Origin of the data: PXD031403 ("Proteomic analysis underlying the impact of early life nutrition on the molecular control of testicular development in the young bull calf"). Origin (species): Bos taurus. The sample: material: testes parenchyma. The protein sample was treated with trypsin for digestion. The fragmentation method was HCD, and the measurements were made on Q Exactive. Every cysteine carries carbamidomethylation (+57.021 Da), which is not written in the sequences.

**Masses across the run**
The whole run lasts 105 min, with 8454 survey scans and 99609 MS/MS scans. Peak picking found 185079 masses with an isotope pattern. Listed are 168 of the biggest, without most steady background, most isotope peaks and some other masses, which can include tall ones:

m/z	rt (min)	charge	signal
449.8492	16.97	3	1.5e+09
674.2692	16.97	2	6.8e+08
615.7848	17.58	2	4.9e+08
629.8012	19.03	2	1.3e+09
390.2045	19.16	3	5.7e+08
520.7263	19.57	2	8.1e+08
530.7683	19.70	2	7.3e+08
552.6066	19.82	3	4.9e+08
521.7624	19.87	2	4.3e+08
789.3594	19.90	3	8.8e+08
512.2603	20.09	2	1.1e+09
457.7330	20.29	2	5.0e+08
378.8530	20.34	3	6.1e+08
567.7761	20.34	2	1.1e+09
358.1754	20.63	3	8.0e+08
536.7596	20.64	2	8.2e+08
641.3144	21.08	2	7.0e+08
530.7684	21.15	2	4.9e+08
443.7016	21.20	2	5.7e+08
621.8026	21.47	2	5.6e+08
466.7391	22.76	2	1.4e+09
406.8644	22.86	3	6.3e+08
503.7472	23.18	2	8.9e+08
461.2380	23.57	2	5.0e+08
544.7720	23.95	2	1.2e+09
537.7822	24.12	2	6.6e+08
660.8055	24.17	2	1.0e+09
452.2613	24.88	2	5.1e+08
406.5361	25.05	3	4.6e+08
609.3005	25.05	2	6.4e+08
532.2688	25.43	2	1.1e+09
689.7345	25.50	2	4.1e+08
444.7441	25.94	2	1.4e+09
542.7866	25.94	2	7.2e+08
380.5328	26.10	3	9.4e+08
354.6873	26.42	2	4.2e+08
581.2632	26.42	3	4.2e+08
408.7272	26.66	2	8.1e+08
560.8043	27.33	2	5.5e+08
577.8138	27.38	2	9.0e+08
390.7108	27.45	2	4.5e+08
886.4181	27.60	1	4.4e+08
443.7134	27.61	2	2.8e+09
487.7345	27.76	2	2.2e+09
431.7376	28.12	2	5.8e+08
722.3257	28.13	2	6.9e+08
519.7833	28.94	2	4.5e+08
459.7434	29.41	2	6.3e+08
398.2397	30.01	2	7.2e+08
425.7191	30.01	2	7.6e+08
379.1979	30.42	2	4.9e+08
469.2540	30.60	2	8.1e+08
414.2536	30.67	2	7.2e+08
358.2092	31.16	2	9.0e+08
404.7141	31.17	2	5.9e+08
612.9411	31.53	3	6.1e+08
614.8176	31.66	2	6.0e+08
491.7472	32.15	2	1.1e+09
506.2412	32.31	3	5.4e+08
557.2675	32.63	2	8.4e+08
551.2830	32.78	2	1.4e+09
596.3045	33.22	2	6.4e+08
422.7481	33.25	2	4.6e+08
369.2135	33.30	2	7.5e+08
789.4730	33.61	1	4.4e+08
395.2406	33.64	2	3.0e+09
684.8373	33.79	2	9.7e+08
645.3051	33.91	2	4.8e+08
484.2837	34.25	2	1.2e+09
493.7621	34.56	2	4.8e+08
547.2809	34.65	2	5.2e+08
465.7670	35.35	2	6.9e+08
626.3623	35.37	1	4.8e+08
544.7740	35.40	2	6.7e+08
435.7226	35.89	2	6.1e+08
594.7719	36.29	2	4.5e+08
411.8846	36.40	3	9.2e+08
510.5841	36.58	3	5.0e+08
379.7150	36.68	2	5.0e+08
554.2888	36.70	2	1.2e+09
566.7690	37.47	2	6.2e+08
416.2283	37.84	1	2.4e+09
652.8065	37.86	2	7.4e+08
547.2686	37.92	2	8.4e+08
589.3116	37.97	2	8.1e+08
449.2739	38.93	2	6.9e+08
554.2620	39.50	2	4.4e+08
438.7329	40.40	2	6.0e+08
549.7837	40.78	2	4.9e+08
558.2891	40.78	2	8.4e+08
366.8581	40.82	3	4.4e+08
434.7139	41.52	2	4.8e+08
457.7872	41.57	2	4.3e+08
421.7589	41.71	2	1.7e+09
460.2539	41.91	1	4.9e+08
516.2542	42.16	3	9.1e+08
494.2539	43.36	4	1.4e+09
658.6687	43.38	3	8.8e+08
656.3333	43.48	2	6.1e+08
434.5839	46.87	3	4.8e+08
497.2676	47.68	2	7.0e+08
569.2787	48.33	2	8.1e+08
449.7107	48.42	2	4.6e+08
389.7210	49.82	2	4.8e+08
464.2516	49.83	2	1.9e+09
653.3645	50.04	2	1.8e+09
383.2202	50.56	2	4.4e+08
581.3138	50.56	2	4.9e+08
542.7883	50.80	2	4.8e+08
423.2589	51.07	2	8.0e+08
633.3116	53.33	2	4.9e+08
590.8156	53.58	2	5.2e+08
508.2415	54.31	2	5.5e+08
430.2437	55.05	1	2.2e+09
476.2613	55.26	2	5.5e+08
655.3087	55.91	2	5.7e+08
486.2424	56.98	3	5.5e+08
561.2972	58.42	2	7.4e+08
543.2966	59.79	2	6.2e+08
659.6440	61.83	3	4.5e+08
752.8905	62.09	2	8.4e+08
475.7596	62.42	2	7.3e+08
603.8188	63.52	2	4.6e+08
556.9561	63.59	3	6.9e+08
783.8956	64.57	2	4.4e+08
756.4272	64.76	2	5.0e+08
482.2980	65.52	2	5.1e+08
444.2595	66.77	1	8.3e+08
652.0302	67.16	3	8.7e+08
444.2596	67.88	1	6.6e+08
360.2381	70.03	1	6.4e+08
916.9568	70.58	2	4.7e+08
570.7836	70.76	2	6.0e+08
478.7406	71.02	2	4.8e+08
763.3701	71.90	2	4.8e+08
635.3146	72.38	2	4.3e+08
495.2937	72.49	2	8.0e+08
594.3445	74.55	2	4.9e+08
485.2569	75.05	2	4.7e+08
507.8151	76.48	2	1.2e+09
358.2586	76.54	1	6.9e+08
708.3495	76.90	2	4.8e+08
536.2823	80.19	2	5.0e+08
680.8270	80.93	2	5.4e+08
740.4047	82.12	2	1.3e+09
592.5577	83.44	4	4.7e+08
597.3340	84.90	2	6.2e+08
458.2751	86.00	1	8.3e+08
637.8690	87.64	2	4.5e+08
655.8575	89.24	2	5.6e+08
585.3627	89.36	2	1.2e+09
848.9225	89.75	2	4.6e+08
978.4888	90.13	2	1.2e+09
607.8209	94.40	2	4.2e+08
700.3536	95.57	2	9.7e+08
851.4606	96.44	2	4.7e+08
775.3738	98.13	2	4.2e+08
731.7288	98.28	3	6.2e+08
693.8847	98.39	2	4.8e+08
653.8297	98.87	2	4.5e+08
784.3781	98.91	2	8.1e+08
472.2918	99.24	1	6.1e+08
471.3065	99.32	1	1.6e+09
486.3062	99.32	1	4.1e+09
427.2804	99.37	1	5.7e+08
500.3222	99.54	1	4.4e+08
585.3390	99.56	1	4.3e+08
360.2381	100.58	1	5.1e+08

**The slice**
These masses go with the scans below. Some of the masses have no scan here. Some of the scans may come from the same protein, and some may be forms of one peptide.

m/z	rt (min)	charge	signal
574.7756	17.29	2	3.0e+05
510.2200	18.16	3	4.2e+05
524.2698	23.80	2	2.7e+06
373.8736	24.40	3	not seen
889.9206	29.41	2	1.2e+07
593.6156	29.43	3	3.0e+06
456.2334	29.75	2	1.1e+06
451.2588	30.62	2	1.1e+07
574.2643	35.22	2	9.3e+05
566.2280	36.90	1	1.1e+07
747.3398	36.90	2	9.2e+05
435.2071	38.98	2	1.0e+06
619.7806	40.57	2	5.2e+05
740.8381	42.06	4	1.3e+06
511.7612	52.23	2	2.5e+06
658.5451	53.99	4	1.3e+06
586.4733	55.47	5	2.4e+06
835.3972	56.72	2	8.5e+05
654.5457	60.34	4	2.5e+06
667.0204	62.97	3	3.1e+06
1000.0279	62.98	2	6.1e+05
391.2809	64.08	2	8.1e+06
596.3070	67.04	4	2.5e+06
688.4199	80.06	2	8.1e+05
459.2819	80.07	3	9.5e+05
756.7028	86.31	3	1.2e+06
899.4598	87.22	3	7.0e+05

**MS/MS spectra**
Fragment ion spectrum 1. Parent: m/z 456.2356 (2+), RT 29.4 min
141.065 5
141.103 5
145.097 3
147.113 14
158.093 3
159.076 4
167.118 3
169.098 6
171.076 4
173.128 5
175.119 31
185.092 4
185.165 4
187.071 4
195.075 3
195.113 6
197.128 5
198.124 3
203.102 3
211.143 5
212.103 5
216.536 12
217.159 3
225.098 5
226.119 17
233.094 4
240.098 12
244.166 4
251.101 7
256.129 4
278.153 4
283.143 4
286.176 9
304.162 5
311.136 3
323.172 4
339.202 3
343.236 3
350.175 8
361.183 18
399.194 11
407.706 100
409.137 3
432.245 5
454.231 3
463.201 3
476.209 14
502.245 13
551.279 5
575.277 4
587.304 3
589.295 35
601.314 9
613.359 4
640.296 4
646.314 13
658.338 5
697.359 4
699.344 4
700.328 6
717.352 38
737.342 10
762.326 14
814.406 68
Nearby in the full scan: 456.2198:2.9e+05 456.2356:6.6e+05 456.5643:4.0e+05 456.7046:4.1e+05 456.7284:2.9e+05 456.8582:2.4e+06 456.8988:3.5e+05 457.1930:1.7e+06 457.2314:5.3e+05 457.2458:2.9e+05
Best hit: PPAAAAEER
Confidence in the match: 90%
Lower-ranked matches: -
Protein: Na(+)/H(+) exchange regulatory cofactor NHE-RF1 (NHERF1, Q3SZK8)
What each peak is: 175.119 -> y1; 304.162 -> y2; 575.277 -> y5; 646.314 -> y6; 717.352 -> y7; 814.406 -> y8; 407.706 -> y8²⁺; 195.113 -> b2; 737.342 -> b8; 158.093 -> y1-NH3; 699.344 -> y7-H2O; 700.328 -> y7-NH3; 350.175 -> y7-H2O²⁺; 399.194 -> y8-NH3²⁺; 167.118 -> a2; 141.103 -> int PA-CO; 169.098 -> int PA

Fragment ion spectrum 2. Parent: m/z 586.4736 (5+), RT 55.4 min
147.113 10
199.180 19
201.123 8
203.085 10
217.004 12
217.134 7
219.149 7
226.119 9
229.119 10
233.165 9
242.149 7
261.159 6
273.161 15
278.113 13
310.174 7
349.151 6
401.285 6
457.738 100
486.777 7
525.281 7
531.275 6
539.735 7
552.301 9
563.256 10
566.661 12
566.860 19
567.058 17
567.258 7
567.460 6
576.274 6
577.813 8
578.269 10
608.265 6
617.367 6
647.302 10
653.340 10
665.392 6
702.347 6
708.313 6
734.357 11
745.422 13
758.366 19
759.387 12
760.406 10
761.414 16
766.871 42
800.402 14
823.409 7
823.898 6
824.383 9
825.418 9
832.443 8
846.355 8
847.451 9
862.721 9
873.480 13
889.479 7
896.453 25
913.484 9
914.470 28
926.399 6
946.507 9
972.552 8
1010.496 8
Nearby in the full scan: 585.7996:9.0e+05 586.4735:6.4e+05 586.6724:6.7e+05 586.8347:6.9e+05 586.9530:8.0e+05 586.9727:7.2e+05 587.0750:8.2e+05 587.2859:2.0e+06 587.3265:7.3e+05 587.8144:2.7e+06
Best hit: VPFDAATLHTSTAMAAQHGMDDDGRGQK
Confidence in the match: 60%
Lower-ranked matches: -
Protein: Gelsolin (GSN, Q3SX14), if the peptide is right
What each peak is: 147.113 -> y1; 273.161 -> y5²⁺; 539.735 -> y10²⁺; 608.265 -> y11²⁺; 563.256 -> y16³⁺; 566.661 -> y27⁵⁺; 702.347 -> b7; 566.860 -> y27⁵⁺+i; 567.058 -> y27⁵⁺+2i; 567.258 -> y27⁵⁺+3i
Probable co-eluting peptide: YNACILEYK [z=2] - 278.113 -> b2; 310.174 -> y2; 349.151 -> b3; 552.301 -> y4; 665.392 -> y5; 825.418 -> y6; 896.453 -> y7; 1010.496 -> y8

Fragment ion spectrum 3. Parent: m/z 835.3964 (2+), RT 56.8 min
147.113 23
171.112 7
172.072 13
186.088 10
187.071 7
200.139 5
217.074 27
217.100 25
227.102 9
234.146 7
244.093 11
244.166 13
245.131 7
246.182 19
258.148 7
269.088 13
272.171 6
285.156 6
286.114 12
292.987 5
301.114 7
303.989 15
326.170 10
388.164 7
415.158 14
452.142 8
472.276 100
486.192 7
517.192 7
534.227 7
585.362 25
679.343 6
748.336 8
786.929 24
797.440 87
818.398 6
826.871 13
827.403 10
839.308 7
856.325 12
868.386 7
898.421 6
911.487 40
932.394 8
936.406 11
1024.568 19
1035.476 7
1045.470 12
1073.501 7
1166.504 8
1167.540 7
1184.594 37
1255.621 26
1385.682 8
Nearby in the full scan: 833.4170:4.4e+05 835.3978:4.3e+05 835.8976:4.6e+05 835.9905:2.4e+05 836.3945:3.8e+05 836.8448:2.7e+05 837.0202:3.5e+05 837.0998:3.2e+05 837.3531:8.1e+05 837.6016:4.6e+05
Best hit: NGNEACLNPDLPEVK
Confidence in the match: 99%
Lower-ranked matches: -
Protein: C-X-C motif chemokine 9 (CXCL9, A9QWP9)
What each peak is: 147.113 -> y1; 246.182 -> y2; 472.276 -> y4; 585.362 -> y5; 797.440 -> y7; 911.487 -> y8; 1024.568 -> y9; 1184.594 -> y10; 172.072 -> b2; 286.114 -> b3; 415.158 -> b4; 486.192 -> b5; 269.088 -> b3-NH3; 856.325 -> b8-NH3; 227.102 -> int PE; 244.093 -> int NE; 301.114 -> int GNE; 326.170 -> int PDL; 388.164 -> int CLN

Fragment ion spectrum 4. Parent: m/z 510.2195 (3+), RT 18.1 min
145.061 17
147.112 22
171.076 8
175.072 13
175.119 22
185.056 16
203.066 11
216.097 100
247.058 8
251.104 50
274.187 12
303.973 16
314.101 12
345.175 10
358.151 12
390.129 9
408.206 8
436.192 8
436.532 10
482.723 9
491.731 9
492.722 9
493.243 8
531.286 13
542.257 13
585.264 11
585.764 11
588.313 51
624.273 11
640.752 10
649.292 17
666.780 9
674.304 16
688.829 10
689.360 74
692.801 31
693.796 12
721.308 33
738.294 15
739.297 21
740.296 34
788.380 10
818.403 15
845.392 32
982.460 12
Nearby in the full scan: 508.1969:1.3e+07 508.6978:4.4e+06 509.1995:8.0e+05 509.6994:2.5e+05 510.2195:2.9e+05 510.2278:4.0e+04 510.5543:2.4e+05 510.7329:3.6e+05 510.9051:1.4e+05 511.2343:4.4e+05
Best hit: SGGDETHGPCQEVR
Confidence in the match: 99%
Lower-ranked matches: -
Protein: PAS domain-containing serine/threonine-protein kinase (PASK, E1BJM5)
What each peak is: 175.119 -> y1; 274.187 -> y2; 531.286 -> y4; 788.380 -> y6; 845.392 -> y7; 982.460 -> y8; 491.731 -> y8²⁺; 542.257 -> y9²⁺; 692.801 -> y12²⁺; 721.308 -> y13²⁺; 145.061 -> b2; 674.304 -> y5-NH3; 482.723 -> y8-H2O²⁺

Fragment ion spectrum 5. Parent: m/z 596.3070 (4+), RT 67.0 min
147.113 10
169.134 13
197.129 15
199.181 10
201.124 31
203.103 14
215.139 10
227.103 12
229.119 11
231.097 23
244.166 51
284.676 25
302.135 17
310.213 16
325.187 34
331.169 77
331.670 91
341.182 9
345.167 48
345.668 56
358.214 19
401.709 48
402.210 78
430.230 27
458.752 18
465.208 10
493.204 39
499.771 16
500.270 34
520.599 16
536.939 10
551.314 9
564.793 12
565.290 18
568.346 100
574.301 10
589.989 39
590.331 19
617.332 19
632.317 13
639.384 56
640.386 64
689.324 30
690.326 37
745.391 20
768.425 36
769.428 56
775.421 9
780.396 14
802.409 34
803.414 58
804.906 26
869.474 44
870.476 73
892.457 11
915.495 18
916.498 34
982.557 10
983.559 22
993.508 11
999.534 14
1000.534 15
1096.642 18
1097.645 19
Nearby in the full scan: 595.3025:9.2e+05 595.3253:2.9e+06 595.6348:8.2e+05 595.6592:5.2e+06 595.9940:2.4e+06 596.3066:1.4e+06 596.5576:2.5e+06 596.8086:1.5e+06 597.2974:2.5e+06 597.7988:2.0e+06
Best hit: EVFLPSTPGLGM[Oxidation]HVEVKDPEGK
Confidence in the match: 60%
Lower-ranked matches: -
Protein: TMED4 protein (TMED4, A4FV10), if the peptide is right
What each peak is: 147.113 -> y1; 430.230 -> y4; 1000.534 -> y9; 804.906 -> y15²⁺; 536.939 -> y15³⁺; 229.119 -> b2; 201.124 -> a2
Probable co-eluting peptide: EATFQMELPK [z=2] - 244.166 -> y2; 302.135 -> b3; 617.332 -> y5; 745.391 -> y6; 892.457 -> y7; 993.508 -> y8

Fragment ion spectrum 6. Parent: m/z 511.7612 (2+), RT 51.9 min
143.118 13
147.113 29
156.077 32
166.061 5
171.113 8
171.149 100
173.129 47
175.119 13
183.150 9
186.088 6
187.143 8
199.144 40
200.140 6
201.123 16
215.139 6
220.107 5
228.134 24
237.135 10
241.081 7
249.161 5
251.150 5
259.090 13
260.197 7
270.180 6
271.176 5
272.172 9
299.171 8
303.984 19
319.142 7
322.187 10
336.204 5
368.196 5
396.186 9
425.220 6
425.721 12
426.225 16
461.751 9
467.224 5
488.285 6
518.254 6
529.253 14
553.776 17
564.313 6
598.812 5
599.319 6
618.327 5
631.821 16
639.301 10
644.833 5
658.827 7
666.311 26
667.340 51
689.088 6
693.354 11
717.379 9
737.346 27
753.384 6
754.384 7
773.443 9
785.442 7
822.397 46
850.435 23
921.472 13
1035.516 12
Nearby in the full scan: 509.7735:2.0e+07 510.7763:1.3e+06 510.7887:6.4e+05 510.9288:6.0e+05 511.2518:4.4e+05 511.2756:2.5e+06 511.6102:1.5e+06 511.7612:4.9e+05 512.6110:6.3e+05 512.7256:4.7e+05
Best hit: TVEELEFR
Confidence in the match: 99%
Lower-ranked matches: -
Protein: DNA-directed RNA polymerase I subunit RPA34 (POLR1G, F6QVL1)
What each peak is: 175.119 -> y1; 322.187 -> y2; 564.313 -> y4; 693.354 -> y5; 822.397 -> y6; 921.472 -> y7; 201.123 -> b2; 173.129 -> a2

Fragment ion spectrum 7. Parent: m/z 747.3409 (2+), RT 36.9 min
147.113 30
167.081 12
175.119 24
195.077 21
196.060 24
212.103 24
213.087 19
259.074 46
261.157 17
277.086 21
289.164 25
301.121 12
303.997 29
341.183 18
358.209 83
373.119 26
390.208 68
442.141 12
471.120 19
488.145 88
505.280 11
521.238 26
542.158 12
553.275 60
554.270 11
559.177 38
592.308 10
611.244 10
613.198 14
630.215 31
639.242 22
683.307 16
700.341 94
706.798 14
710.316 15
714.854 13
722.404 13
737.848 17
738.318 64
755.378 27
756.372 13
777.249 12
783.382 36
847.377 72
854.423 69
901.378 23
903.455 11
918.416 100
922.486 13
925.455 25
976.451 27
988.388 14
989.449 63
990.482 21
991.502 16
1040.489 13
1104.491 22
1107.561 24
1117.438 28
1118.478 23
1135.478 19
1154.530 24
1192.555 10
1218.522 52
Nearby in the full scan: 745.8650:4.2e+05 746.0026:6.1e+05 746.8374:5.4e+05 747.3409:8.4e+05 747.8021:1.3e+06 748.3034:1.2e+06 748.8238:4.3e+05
Best hit: AGEEDHVYSFPNK picked at isotope +1
Confidence in the match: 99%
Lower-ranked matches: -
Protein: Paxillin (PXN, A0AAA9SQ71)
What each peak is: 147.113 -> y1; 261.157 -> y2; 358.209 -> y3; 505.280 -> y4; 592.308 -> y5; 755.378 -> y6; 991.502 -> y8; 639.242 -> b6; 738.318 -> b7; 901.378 -> b8; 988.388 -> b9; 1135.478 -> b10; 341.183 -> y3-NH3; 1218.522 -> y10-NH3; 611.244 -> a6; 710.316 -> a7; 737.848 -> parent-H2O²⁺

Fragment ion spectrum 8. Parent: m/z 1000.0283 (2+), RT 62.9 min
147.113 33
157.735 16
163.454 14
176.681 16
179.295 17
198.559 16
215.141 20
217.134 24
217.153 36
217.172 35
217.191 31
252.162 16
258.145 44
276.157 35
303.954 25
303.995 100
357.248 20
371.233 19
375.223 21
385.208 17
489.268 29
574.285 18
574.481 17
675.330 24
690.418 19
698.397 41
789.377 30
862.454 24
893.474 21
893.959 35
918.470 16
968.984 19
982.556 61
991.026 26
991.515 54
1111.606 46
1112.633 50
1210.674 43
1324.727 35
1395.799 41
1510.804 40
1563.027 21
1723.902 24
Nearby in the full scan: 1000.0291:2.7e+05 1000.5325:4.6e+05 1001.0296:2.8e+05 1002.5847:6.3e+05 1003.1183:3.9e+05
Best hit: SGLLAGDRLVEVNGENVEK
Confidence in the match: 99%
Lower-ranked matches: -
Protein: Na(+)/H(+) exchange regulatory cofactor NHE-RF1 (NHERF1, Q3SZK8)
What each peak is: 147.113 -> y1; 276.157 -> y2; 375.223 -> y3; 489.268 -> y4; 675.330 -> y6; 789.377 -> y7; 258.145 -> b3; 371.233 -> b4; 982.556 -> b10; 1111.606 -> b11; 1210.674 -> b12; 1324.727 -> b13; 1510.804 -> b15; 1723.902 -> b17; 862.454 -> b17²⁺; 918.470 -> b18-NH3²⁺; 991.026 -> parent-H2O²⁺; 991.515 -> parent-NH3²⁺

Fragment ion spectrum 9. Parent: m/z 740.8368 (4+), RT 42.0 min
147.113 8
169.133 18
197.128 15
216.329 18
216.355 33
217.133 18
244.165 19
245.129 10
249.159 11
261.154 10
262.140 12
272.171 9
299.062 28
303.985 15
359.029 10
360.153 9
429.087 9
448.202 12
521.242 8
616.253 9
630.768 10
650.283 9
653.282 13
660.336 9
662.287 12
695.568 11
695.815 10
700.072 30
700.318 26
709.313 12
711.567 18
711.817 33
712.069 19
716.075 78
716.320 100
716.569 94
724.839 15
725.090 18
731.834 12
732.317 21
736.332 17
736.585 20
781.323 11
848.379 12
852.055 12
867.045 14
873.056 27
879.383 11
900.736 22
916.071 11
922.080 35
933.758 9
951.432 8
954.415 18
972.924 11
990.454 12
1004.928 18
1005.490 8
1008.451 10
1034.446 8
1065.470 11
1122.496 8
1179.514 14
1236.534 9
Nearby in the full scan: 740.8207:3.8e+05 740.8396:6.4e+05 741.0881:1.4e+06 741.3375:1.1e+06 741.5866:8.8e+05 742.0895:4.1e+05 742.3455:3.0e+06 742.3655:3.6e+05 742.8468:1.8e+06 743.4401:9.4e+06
Best hit: VPFDAATLHTSTAM[Oxidation]AAQHGM[Oxidation]DDDGRGQK
Confidence in the match: 90%
Lower-ranked matches: -
Protein: Gelsolin (GSN, Q3SX14)
What each peak is: 147.113 -> y1; 660.336 -> y6; 616.253 -> y11²⁺; 954.415 -> y18²⁺; 1004.928 -> y19²⁺; 873.056 -> y25³⁺; 922.080 -> y26³⁺; 197.128 -> b2; 972.924 -> y19-CH4SO²⁺; 169.133 -> a2; 724.839 -> parent-CH4SO⁴⁺; 736.332 -> parent-H2O⁴⁺; 736.585 -> parent-NH3⁴⁺; 725.090 -> parent-CH4SO⁴⁺+i

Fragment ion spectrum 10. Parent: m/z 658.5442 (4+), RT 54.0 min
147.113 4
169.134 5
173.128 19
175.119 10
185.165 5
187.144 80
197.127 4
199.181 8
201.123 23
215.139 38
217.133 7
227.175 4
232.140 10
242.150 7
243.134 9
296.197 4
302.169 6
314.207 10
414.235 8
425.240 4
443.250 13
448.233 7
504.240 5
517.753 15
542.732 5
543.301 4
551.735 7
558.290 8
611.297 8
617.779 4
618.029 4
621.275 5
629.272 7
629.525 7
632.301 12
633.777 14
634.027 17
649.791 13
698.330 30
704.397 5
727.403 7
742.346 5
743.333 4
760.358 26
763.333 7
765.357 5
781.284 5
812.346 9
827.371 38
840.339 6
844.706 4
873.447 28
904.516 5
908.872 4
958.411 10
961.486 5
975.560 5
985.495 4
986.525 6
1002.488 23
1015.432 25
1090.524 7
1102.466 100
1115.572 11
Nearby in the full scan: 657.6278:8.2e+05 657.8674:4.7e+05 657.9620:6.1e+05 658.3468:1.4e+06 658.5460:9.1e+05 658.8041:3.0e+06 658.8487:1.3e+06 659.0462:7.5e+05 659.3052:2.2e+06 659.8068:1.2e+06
Compared with scan 9, this peptide measures about 329.17 Da lighter. The peaks in common include scan 9's b2. Shifted by that mass, divided by the ion's charge: scan 9's y19²⁺ to 840.339 (y16²⁺ here), y25³⁺ to 763.333 (y22³⁺ here), y26³⁺ to 812.346 (y23³⁺ here).
Best hit: VPFDAATLHTSTAMAAQHGM[Oxidation]DDDGR
Confidence in the match: 75%
Lower-ranked matches: -
Protein: Gelsolin (GSN, Q3SX14), if the peptide is right
What each peak is: 175.119 -> y1; 232.140 -> y2; 781.284 -> y7; 840.339 -> y16²⁺; 908.872 -> y17²⁺; 763.333 -> y22³⁺; 812.346 -> y23³⁺; 844.706 -> y24³⁺; 633.777 -> y24⁴⁺; 197.127 -> b2; 169.134 -> a2; 634.027 -> y24⁴⁺+i
Probable co-eluting peptide: TLSGMESYCIR [z=2] - 215.139 -> b2; 302.169 -> b3; 448.233 -> y3; 611.297 -> y4; 698.330 -> y5; 827.371 -> y6; 958.411 -> y7; 1015.432 -> y8; 1102.466 -> y9

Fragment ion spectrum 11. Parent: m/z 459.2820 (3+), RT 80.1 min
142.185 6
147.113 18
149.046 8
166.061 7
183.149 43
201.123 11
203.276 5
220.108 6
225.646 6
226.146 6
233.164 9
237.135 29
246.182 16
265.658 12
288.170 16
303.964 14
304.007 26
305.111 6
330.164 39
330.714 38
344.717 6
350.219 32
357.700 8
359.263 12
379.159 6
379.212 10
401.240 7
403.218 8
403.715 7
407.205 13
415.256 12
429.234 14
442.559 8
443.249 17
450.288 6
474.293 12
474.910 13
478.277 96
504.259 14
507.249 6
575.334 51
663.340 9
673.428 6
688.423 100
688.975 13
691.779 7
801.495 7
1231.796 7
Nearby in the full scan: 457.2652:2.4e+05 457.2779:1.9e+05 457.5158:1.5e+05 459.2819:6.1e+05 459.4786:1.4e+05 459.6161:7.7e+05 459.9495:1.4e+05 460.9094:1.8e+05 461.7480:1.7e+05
Best hit: VHIQPIITDLVK
Confidence in the match: 99%
Lower-ranked matches: -
Protein: Methyltransferase HEMK2 (N6AMT1, A0A3Q1M4E1)
What each peak is: 147.113 -> y1; 246.182 -> y2; 359.263 -> y3; 474.293 -> y4; 237.135 -> b2; 350.219 -> b3; 478.277 -> b4; 575.334 -> b5; 288.170 -> b5²⁺; 688.423 -> b6; 344.717 -> b6²⁺; 801.495 -> b7; 330.164 -> int ITD; 379.212 -> int HIQ; 429.234 -> int TDLV; 443.249 -> int IITD

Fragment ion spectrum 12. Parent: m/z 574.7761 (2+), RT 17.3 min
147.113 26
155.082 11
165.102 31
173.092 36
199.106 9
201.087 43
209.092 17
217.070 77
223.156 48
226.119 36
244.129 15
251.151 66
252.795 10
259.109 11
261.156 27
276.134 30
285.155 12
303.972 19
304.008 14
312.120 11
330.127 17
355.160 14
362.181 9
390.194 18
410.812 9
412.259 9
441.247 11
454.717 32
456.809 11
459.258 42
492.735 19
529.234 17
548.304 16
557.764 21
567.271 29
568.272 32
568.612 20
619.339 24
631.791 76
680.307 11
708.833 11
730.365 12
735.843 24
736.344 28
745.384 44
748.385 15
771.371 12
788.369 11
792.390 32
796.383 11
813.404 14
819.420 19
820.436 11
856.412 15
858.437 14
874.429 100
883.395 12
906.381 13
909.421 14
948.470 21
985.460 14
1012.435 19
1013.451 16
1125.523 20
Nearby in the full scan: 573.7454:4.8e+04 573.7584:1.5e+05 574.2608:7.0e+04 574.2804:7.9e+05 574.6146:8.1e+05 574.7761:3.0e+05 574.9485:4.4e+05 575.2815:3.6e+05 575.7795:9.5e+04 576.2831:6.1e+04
Best hit: AEEAEATVNSK
Confidence in the match: 95%
Lower-ranked matches: -
Protein: Ubiquitin associated protein 1 (UBAP1, F6R2K6)
What each peak is: 147.113 -> y1; 548.304 -> y5; 619.339 -> y6; 748.385 -> y7; 819.420 -> y8; 948.470 -> y9; 201.087 -> b2; 330.127 -> b3; 312.120 -> b3-H2O; 173.092 -> a2

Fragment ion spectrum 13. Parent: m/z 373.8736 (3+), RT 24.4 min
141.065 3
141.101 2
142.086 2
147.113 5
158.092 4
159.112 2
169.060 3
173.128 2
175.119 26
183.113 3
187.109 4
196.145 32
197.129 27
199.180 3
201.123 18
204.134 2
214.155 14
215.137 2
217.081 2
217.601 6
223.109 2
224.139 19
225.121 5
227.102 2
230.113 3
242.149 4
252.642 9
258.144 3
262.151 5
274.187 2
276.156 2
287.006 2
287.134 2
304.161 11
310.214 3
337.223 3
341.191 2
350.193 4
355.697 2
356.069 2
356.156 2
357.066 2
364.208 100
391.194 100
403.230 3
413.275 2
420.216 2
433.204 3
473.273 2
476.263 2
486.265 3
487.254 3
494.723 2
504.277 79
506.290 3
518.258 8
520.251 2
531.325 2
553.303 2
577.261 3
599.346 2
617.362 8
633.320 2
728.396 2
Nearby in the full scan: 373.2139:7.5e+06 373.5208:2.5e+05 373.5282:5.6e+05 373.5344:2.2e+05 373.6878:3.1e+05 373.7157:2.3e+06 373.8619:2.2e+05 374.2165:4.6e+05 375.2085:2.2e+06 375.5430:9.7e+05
Best hit: APGAFHVVHGK
Confidence in the match: 90%
Lower-ranked matches: -
Protein: Netrin-4 (NTN4, A0AAF6DLX2)
What each peak is: 147.113 -> y1; 204.134 -> y2; 341.191 -> y3; 476.263 -> y9²⁺; 350.193 -> y10³⁺; 487.254 -> b10²⁺; 187.109 -> y2-NH3; 141.101 -> a2

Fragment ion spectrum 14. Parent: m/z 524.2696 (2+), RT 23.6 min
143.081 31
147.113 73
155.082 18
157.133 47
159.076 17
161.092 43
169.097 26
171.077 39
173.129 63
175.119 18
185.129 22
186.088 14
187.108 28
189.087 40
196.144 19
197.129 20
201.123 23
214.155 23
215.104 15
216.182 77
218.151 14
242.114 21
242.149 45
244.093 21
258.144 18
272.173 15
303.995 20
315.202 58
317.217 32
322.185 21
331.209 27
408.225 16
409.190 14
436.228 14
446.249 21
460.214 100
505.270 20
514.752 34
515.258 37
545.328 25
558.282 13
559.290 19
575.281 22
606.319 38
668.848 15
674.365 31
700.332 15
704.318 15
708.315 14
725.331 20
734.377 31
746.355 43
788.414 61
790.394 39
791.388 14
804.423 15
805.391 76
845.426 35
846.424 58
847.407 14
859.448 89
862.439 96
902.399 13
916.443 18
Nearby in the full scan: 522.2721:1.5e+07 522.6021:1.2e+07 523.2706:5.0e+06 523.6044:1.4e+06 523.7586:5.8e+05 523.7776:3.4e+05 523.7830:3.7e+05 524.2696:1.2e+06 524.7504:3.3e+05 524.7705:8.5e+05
Best hit: SAVGTEINEK
Confidence in the match: 55%
Lower-ranked matches: TSLNNEELK (5%)
Protein: Centrosomal protein of 97 kDa (CEP97, A0AAA9T0P8), if the peptide is right
What each peak is (first sequence): 147.113 -> y1; 790.394 -> y7; 159.076 -> b2; 258.144 -> b3; 436.228 -> y8-H2O²⁺; 515.258 -> parent-H2O²⁺

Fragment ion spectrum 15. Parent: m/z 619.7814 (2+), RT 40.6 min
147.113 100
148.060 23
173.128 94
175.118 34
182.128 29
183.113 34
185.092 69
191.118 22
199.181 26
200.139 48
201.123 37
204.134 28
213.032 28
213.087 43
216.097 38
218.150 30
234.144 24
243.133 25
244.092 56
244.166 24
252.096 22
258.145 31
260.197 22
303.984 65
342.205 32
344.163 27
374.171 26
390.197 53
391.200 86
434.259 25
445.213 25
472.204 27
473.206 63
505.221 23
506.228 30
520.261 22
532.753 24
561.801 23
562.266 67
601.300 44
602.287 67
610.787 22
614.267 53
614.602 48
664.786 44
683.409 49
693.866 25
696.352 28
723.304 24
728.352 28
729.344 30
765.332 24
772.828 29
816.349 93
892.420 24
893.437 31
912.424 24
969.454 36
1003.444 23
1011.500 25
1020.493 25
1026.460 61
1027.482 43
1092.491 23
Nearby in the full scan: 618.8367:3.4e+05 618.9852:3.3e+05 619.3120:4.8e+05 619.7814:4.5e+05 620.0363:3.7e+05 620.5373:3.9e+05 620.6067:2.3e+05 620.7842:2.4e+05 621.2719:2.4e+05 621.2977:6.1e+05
Best hit: DPGGSEFDSISK
Confidence in the match: 99%
Lower-ranked matches: -
Protein: Protein ILRUN (ILRUN, A0AAA9RX60)
What each peak is: 147.113 -> y1; 234.144 -> y2; 434.259 -> y4; 696.352 -> y6; 912.424 -> y8; 969.454 -> y9; 1026.460 -> y10; 562.266 -> y11²⁺; 213.087 -> b2; 505.221 -> y10-NH3²⁺; 252.096 -> b3-H2O; 185.092 -> a2

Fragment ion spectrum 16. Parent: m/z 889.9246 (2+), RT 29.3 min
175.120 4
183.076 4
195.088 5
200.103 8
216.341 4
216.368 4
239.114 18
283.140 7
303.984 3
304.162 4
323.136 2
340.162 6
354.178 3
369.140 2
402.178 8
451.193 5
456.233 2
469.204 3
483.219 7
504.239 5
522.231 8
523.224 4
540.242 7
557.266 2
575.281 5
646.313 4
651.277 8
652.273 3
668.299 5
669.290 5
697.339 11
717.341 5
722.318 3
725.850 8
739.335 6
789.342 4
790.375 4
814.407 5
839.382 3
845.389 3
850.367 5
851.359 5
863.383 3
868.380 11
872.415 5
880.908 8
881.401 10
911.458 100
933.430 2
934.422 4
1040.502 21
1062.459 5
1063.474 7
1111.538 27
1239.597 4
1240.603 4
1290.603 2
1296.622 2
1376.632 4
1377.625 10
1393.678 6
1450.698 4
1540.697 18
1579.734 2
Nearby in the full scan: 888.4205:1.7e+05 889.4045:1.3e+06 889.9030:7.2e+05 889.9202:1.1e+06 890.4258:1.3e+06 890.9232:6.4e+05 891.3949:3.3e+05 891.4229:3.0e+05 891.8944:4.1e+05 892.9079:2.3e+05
Compared with scan 1, the neutral mass is about 867.38 Da heavier. Shared peaks include scan 1's y1, y2, y5, y6 and y8.
Best hit: AQEGPGQAEPPAAAAEER
Confidence in the match: 90%
Lower-ranked matches: -
Protein: Na(+)/H(+) exchange regulatory cofactor NHE-RF1 (NHERF1, Q3SZK8)
What each peak is: 175.120 -> y1; 304.162 -> y2; 504.239 -> y4; 575.281 -> y5; 646.313 -> y6; 814.407 -> y8; 911.458 -> y9; 456.233 -> y9²⁺; 1040.502 -> y10; 1111.538 -> y11; 1239.597 -> y12; 1296.622 -> y13; 1393.678 -> y14; 697.339 -> y14²⁺; 1450.698 -> y15; 725.850 -> y15²⁺; 1579.734 -> y16; 790.375 -> y16²⁺; 200.103 -> b2; 483.219 -> b5; 540.242 -> b6; 668.299 -> b7; 739.335 -> b8; 868.380 -> b9; 557.266 -> y5-H2O; 845.389 -> y17-H2O²⁺; 183.076 -> b2-NH3; 369.140 -> b4-NH3; 522.231 -> b6-H2O; 651.277 -> b7-NH3; 722.318 -> b8-NH3; 850.367 -> b9-H2O; 851.359 -> b9-NH3; 880.908 -> parent-H2O²⁺; 881.401 -> parent-NH3²⁺; 283.140 -> int PGQ; 340.162 -> int GPGQ; 354.178 -> int PGQA; 1240.603 -> y12+i

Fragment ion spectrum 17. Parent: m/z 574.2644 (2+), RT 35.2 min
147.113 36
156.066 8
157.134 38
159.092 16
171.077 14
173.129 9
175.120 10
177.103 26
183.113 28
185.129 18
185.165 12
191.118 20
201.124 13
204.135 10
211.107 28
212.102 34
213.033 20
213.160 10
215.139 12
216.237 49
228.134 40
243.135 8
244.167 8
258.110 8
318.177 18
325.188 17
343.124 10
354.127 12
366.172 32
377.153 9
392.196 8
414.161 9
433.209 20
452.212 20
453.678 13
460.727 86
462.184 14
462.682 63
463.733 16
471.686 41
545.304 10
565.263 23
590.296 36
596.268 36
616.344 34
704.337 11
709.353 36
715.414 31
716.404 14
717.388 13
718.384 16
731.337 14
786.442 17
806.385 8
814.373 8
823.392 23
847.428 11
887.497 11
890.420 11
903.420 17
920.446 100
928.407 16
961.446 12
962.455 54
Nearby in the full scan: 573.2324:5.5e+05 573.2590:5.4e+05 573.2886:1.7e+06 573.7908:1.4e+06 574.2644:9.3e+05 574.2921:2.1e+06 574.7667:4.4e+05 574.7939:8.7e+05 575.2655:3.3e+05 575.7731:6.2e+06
Best hit: QEWNPTMNK
Confidence in the match: 90%
Lower-ranked matches: -
Protein: Biorientation of chromosomes in cell division 1 (BOD1, F1N2T2)
What each peak is: 147.113 -> y1; 392.196 -> y3; 590.296 -> y5; 704.337 -> y6; 890.420 -> y7; 258.110 -> b2; 565.263 -> parent-H2O²⁺; 159.092 -> Imm-W

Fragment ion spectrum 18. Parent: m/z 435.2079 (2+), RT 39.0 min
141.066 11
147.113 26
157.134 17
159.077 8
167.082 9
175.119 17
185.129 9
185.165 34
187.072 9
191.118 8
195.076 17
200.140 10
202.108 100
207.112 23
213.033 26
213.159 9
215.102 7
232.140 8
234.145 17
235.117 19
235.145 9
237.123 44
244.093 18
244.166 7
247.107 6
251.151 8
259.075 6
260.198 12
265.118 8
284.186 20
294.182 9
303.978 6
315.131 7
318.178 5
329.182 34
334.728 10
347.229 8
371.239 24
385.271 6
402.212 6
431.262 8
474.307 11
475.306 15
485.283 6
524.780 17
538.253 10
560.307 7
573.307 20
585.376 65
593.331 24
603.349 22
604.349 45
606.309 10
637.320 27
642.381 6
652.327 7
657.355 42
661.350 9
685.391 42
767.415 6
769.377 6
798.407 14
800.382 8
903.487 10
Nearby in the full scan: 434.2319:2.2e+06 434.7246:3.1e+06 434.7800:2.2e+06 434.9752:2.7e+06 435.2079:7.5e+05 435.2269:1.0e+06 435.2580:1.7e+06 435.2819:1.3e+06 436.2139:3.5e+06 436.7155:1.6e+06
Best hit: EM[Oxidation]GFELK
Confidence in the match: 90%
Lower-ranked matches: -
Protein: Ubiquitin associated protein 1 (UBAP1, F6R2K6)
What each peak is: 147.113 -> y1; 260.198 -> y2; 593.331 -> y5; 259.075 -> b2-H2O
Probable co-eluting peptide: VIPELNGK [z=2] - 213.159 -> b2; 318.178 -> y3; 431.262 -> y4; 560.307 -> y5; 657.355 -> y6

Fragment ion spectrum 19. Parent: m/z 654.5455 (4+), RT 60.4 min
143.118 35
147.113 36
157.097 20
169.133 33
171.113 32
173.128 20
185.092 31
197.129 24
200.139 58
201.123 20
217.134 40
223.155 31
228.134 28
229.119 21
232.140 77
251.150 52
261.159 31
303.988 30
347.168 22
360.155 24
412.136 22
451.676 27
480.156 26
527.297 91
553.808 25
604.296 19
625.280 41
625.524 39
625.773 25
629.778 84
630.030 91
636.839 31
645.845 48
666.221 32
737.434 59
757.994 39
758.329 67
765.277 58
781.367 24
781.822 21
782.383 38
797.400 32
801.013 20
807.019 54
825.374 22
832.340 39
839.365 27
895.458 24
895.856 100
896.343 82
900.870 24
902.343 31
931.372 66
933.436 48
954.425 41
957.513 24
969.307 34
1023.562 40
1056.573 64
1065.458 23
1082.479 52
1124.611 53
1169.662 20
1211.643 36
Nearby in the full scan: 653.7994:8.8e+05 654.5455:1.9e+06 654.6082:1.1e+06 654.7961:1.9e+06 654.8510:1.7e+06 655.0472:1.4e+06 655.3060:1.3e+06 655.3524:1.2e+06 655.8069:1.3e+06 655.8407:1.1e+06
Compared with scan 9, this peptide measures about 345.17 Da lighter. The peaks in common include that scan's b2. Shifted by that mass, divided by the ion's charge: that scan's y18²⁺ to 781.822 (y15²⁺ here), y19²⁺ to 832.340 (y16²⁺ here), y25³⁺ to 757.994 (y22³⁺ here), y26³⁺ to 807.019 (y23³⁺ here).
Best hit: VPFDAATLHTSTAMAAQHGMDDDGR
Confidence in the match: 90%
Lower-ranked matches: -
Protein: Gelsolin (GSN, Q3SX14)
What each peak is: 232.140 -> y2; 347.168 -> y3; 765.277 -> y7; 902.343 -> y8; 451.676 -> y8²⁺; 781.822 -> y15²⁺; 832.340 -> y16²⁺; 900.870 -> y17²⁺; 757.994 -> y22³⁺; 807.019 -> y23³⁺; 839.365 -> y24³⁺; 629.778 -> y24⁴⁺; 197.129 -> b2; 169.133 -> a2; 630.030 -> y24⁴⁺+i; 758.329 -> y22³⁺+i

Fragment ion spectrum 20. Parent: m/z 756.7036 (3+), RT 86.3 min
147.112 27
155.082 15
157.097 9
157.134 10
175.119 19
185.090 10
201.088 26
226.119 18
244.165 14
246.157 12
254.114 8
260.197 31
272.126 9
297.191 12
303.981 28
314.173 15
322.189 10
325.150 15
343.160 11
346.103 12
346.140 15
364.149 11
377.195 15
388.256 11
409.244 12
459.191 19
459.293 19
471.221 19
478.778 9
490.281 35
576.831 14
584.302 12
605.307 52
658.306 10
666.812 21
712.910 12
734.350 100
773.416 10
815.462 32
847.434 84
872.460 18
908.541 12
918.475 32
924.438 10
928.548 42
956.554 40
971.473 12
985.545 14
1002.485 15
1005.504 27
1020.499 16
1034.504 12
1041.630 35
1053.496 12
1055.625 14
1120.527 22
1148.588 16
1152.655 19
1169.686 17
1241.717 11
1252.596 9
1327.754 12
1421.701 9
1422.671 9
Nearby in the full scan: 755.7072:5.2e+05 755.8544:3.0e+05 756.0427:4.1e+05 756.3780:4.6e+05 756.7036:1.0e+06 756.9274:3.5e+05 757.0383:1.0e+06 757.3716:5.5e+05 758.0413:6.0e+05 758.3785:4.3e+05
Best hit: EALLLHNNDQDSALEDLMAR
Confidence in the match: 99%
Lower-ranked matches: -
Protein: Ubiquitin associated protein 1 (UBAP1, F6R2K6)
What each peak is: 175.119 -> y1; 246.157 -> y2; 377.195 -> y3; 490.281 -> y4; 605.307 -> y5; 734.350 -> y6; 847.434 -> y7; 918.475 -> y8; 1005.504 -> y9; 1120.527 -> y10; 1034.504 -> y18²⁺; 201.088 -> b2; 314.173 -> b3; 1020.499 -> b9; 1148.588 -> b10; 409.244 -> b4-H2O; 773.416 -> b7-H2O; 1002.485 -> b9-H2O; 666.812 -> b12-H2O²⁺
Probable co-eluting peptide: SPSAQLLEQVAQLK [z=2] - 147.112 -> y1; 260.197 -> y2; 272.126 -> b3; 343.160 -> b4; 388.256 -> y3; 459.293 -> y4; 471.221 -> b5; 584.302 -> b6; 815.462 -> y7; 928.548 -> y8; 1041.630 -> y9; 1169.686 -> y10; 1327.754 -> y12

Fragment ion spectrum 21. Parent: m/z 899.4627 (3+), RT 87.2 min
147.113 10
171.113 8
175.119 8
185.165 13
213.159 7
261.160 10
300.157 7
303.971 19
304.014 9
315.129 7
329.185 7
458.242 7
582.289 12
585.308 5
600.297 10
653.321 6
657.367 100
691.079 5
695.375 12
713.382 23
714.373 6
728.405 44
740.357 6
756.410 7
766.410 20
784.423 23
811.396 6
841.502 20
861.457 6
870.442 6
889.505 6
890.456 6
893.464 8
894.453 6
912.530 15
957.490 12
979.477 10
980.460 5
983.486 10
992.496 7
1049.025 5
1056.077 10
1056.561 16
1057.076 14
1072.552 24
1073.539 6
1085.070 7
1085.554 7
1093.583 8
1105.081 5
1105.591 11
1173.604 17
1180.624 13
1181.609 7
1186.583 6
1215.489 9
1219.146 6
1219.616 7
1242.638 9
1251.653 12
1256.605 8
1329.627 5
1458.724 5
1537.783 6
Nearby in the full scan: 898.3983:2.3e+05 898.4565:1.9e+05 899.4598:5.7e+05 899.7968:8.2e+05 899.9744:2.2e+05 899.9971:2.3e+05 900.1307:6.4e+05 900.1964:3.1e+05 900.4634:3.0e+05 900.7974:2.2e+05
Best hit: AGGEATLLAPSAEAGGGLTCALAPQGSLR
Confidence in the match: 90%
Lower-ranked matches: -
Protein: DNA-directed RNA polymerase I subunit RPA34 (POLR1G, F6QVL1)
What each peak is: 175.119 -> y1; 657.367 -> y6; 329.185 -> y6²⁺; 728.405 -> y7; 841.502 -> y8; 912.530 -> y9; 1072.552 -> y10; 1173.604 -> y11; 992.496 -> y21²⁺; 1049.025 -> y22²⁺; 1105.591 -> y23²⁺; 315.129 -> b4; 600.297 -> b7; 713.382 -> b8; 784.423 -> b9; 983.486 -> y21-H2O²⁺; 582.289 -> b7-H2O; 695.375 -> b8-H2O; 766.410 -> b9-H2O; 893.464 -> parent-H2O³⁺; 171.113 -> int GL
Probable co-eluting peptide: IFASQASGFSDALTGVVK [z=2] - 147.113 -> y1; 261.160 -> b2; 889.505 -> y9; 1093.583 -> y11; 1180.624 -> y12; 1251.653 -> y13; 1537.783 -> y16

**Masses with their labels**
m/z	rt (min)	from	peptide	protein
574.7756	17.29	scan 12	AEEAEATVNSK	UBAP1
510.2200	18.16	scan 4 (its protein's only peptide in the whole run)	SGGDETHGPCQEVR	PASK (rests on one peptide)
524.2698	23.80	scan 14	SAVGTEINEK (uncertain)	CEP97, if the peptide is right
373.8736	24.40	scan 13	APGAFHVVHGK	NTN4
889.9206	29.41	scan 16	AQEGPGQAEPPAAAAEER	NHERF1
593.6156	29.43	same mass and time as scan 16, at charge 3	AQEGPGQAEPPAAAAEER	NHERF1
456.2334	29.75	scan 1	PPAAAAEER	NHERF1
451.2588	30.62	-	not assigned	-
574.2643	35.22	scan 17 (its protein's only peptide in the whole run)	QEWNPTMNK	BOD1 (rests on one peptide)
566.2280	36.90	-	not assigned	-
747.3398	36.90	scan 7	AGEEDHVYSFPNK picked at isotope +1	PXN
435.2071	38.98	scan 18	EM[Oxidation]GFELK	UBAP1
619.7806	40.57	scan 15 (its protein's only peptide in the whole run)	DPGGSEFDSISK	ILRUN (rests on one peptide)
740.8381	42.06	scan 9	VPFDAATLHTSTAM[Oxidation]AAQHGM[Oxidation]DDDGRGQK	GSN
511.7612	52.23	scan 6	TVEELEFR	POLR1G
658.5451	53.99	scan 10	VPFDAATLHTSTAMAAQHGM[Oxidation]DDDGR (uncertain)	GSN, if the peptide is right
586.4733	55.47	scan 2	VPFDAATLHTSTAMAAQHGMDDDGRGQK (uncertain)	GSN, if the peptide is right
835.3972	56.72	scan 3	NGNEACLNPDLPEVK	CXCL9
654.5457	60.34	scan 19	VPFDAATLHTSTAMAAQHGMDDDGR	GSN
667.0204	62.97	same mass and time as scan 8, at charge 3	SGLLAGDRLVEVNGENVEK	NHERF1
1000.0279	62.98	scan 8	SGLLAGDRLVEVNGENVEK	NHERF1
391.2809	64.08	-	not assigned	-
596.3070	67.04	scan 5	EVFLPSTPGLGM[Oxidation]HVEVKDPEGK (uncertain)	TMED4, if the peptide is right
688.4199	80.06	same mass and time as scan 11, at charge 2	VHIQPIITDLVK	N6AMT1
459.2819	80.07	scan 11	VHIQPIITDLVK	N6AMT1
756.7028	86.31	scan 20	EALLLHNNDQDSALEDLMAR	UBAP1
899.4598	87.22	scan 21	AGGEATLLAPSAEAGGGLTCALAPQGSLR	POLR1G

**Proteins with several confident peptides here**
- Scans 1, 8 and 16: 3 peptides of Na(+)/H(+) exchange regulatory cofactor NHE-RF1 (NHERF1, Q3SZK8). These scans cover residues 51-69 and 113-130 of its 368 residues.
- Scans 6 and 21: 2 peptides of DNA-directed RNA polymerase I subunit RPA34 (POLR1G, F6QVL1). These scans cover residues 90-118 and 277-284 of its 579 residues.
- Scans 9 and 19: 2 peptides of Gelsolin (GSN, Q3SX14). These scans cover residues 369-396 of its 731 residues. Scans 2 and 10 may belong here too.
- Scans 12, 18 and 20: 3 peptides of Ubiquitin associated protein 1 (UBAP1, F6R2K6). These scans cover residues 145-155, 531-537 and 541-560 of its 564 residues.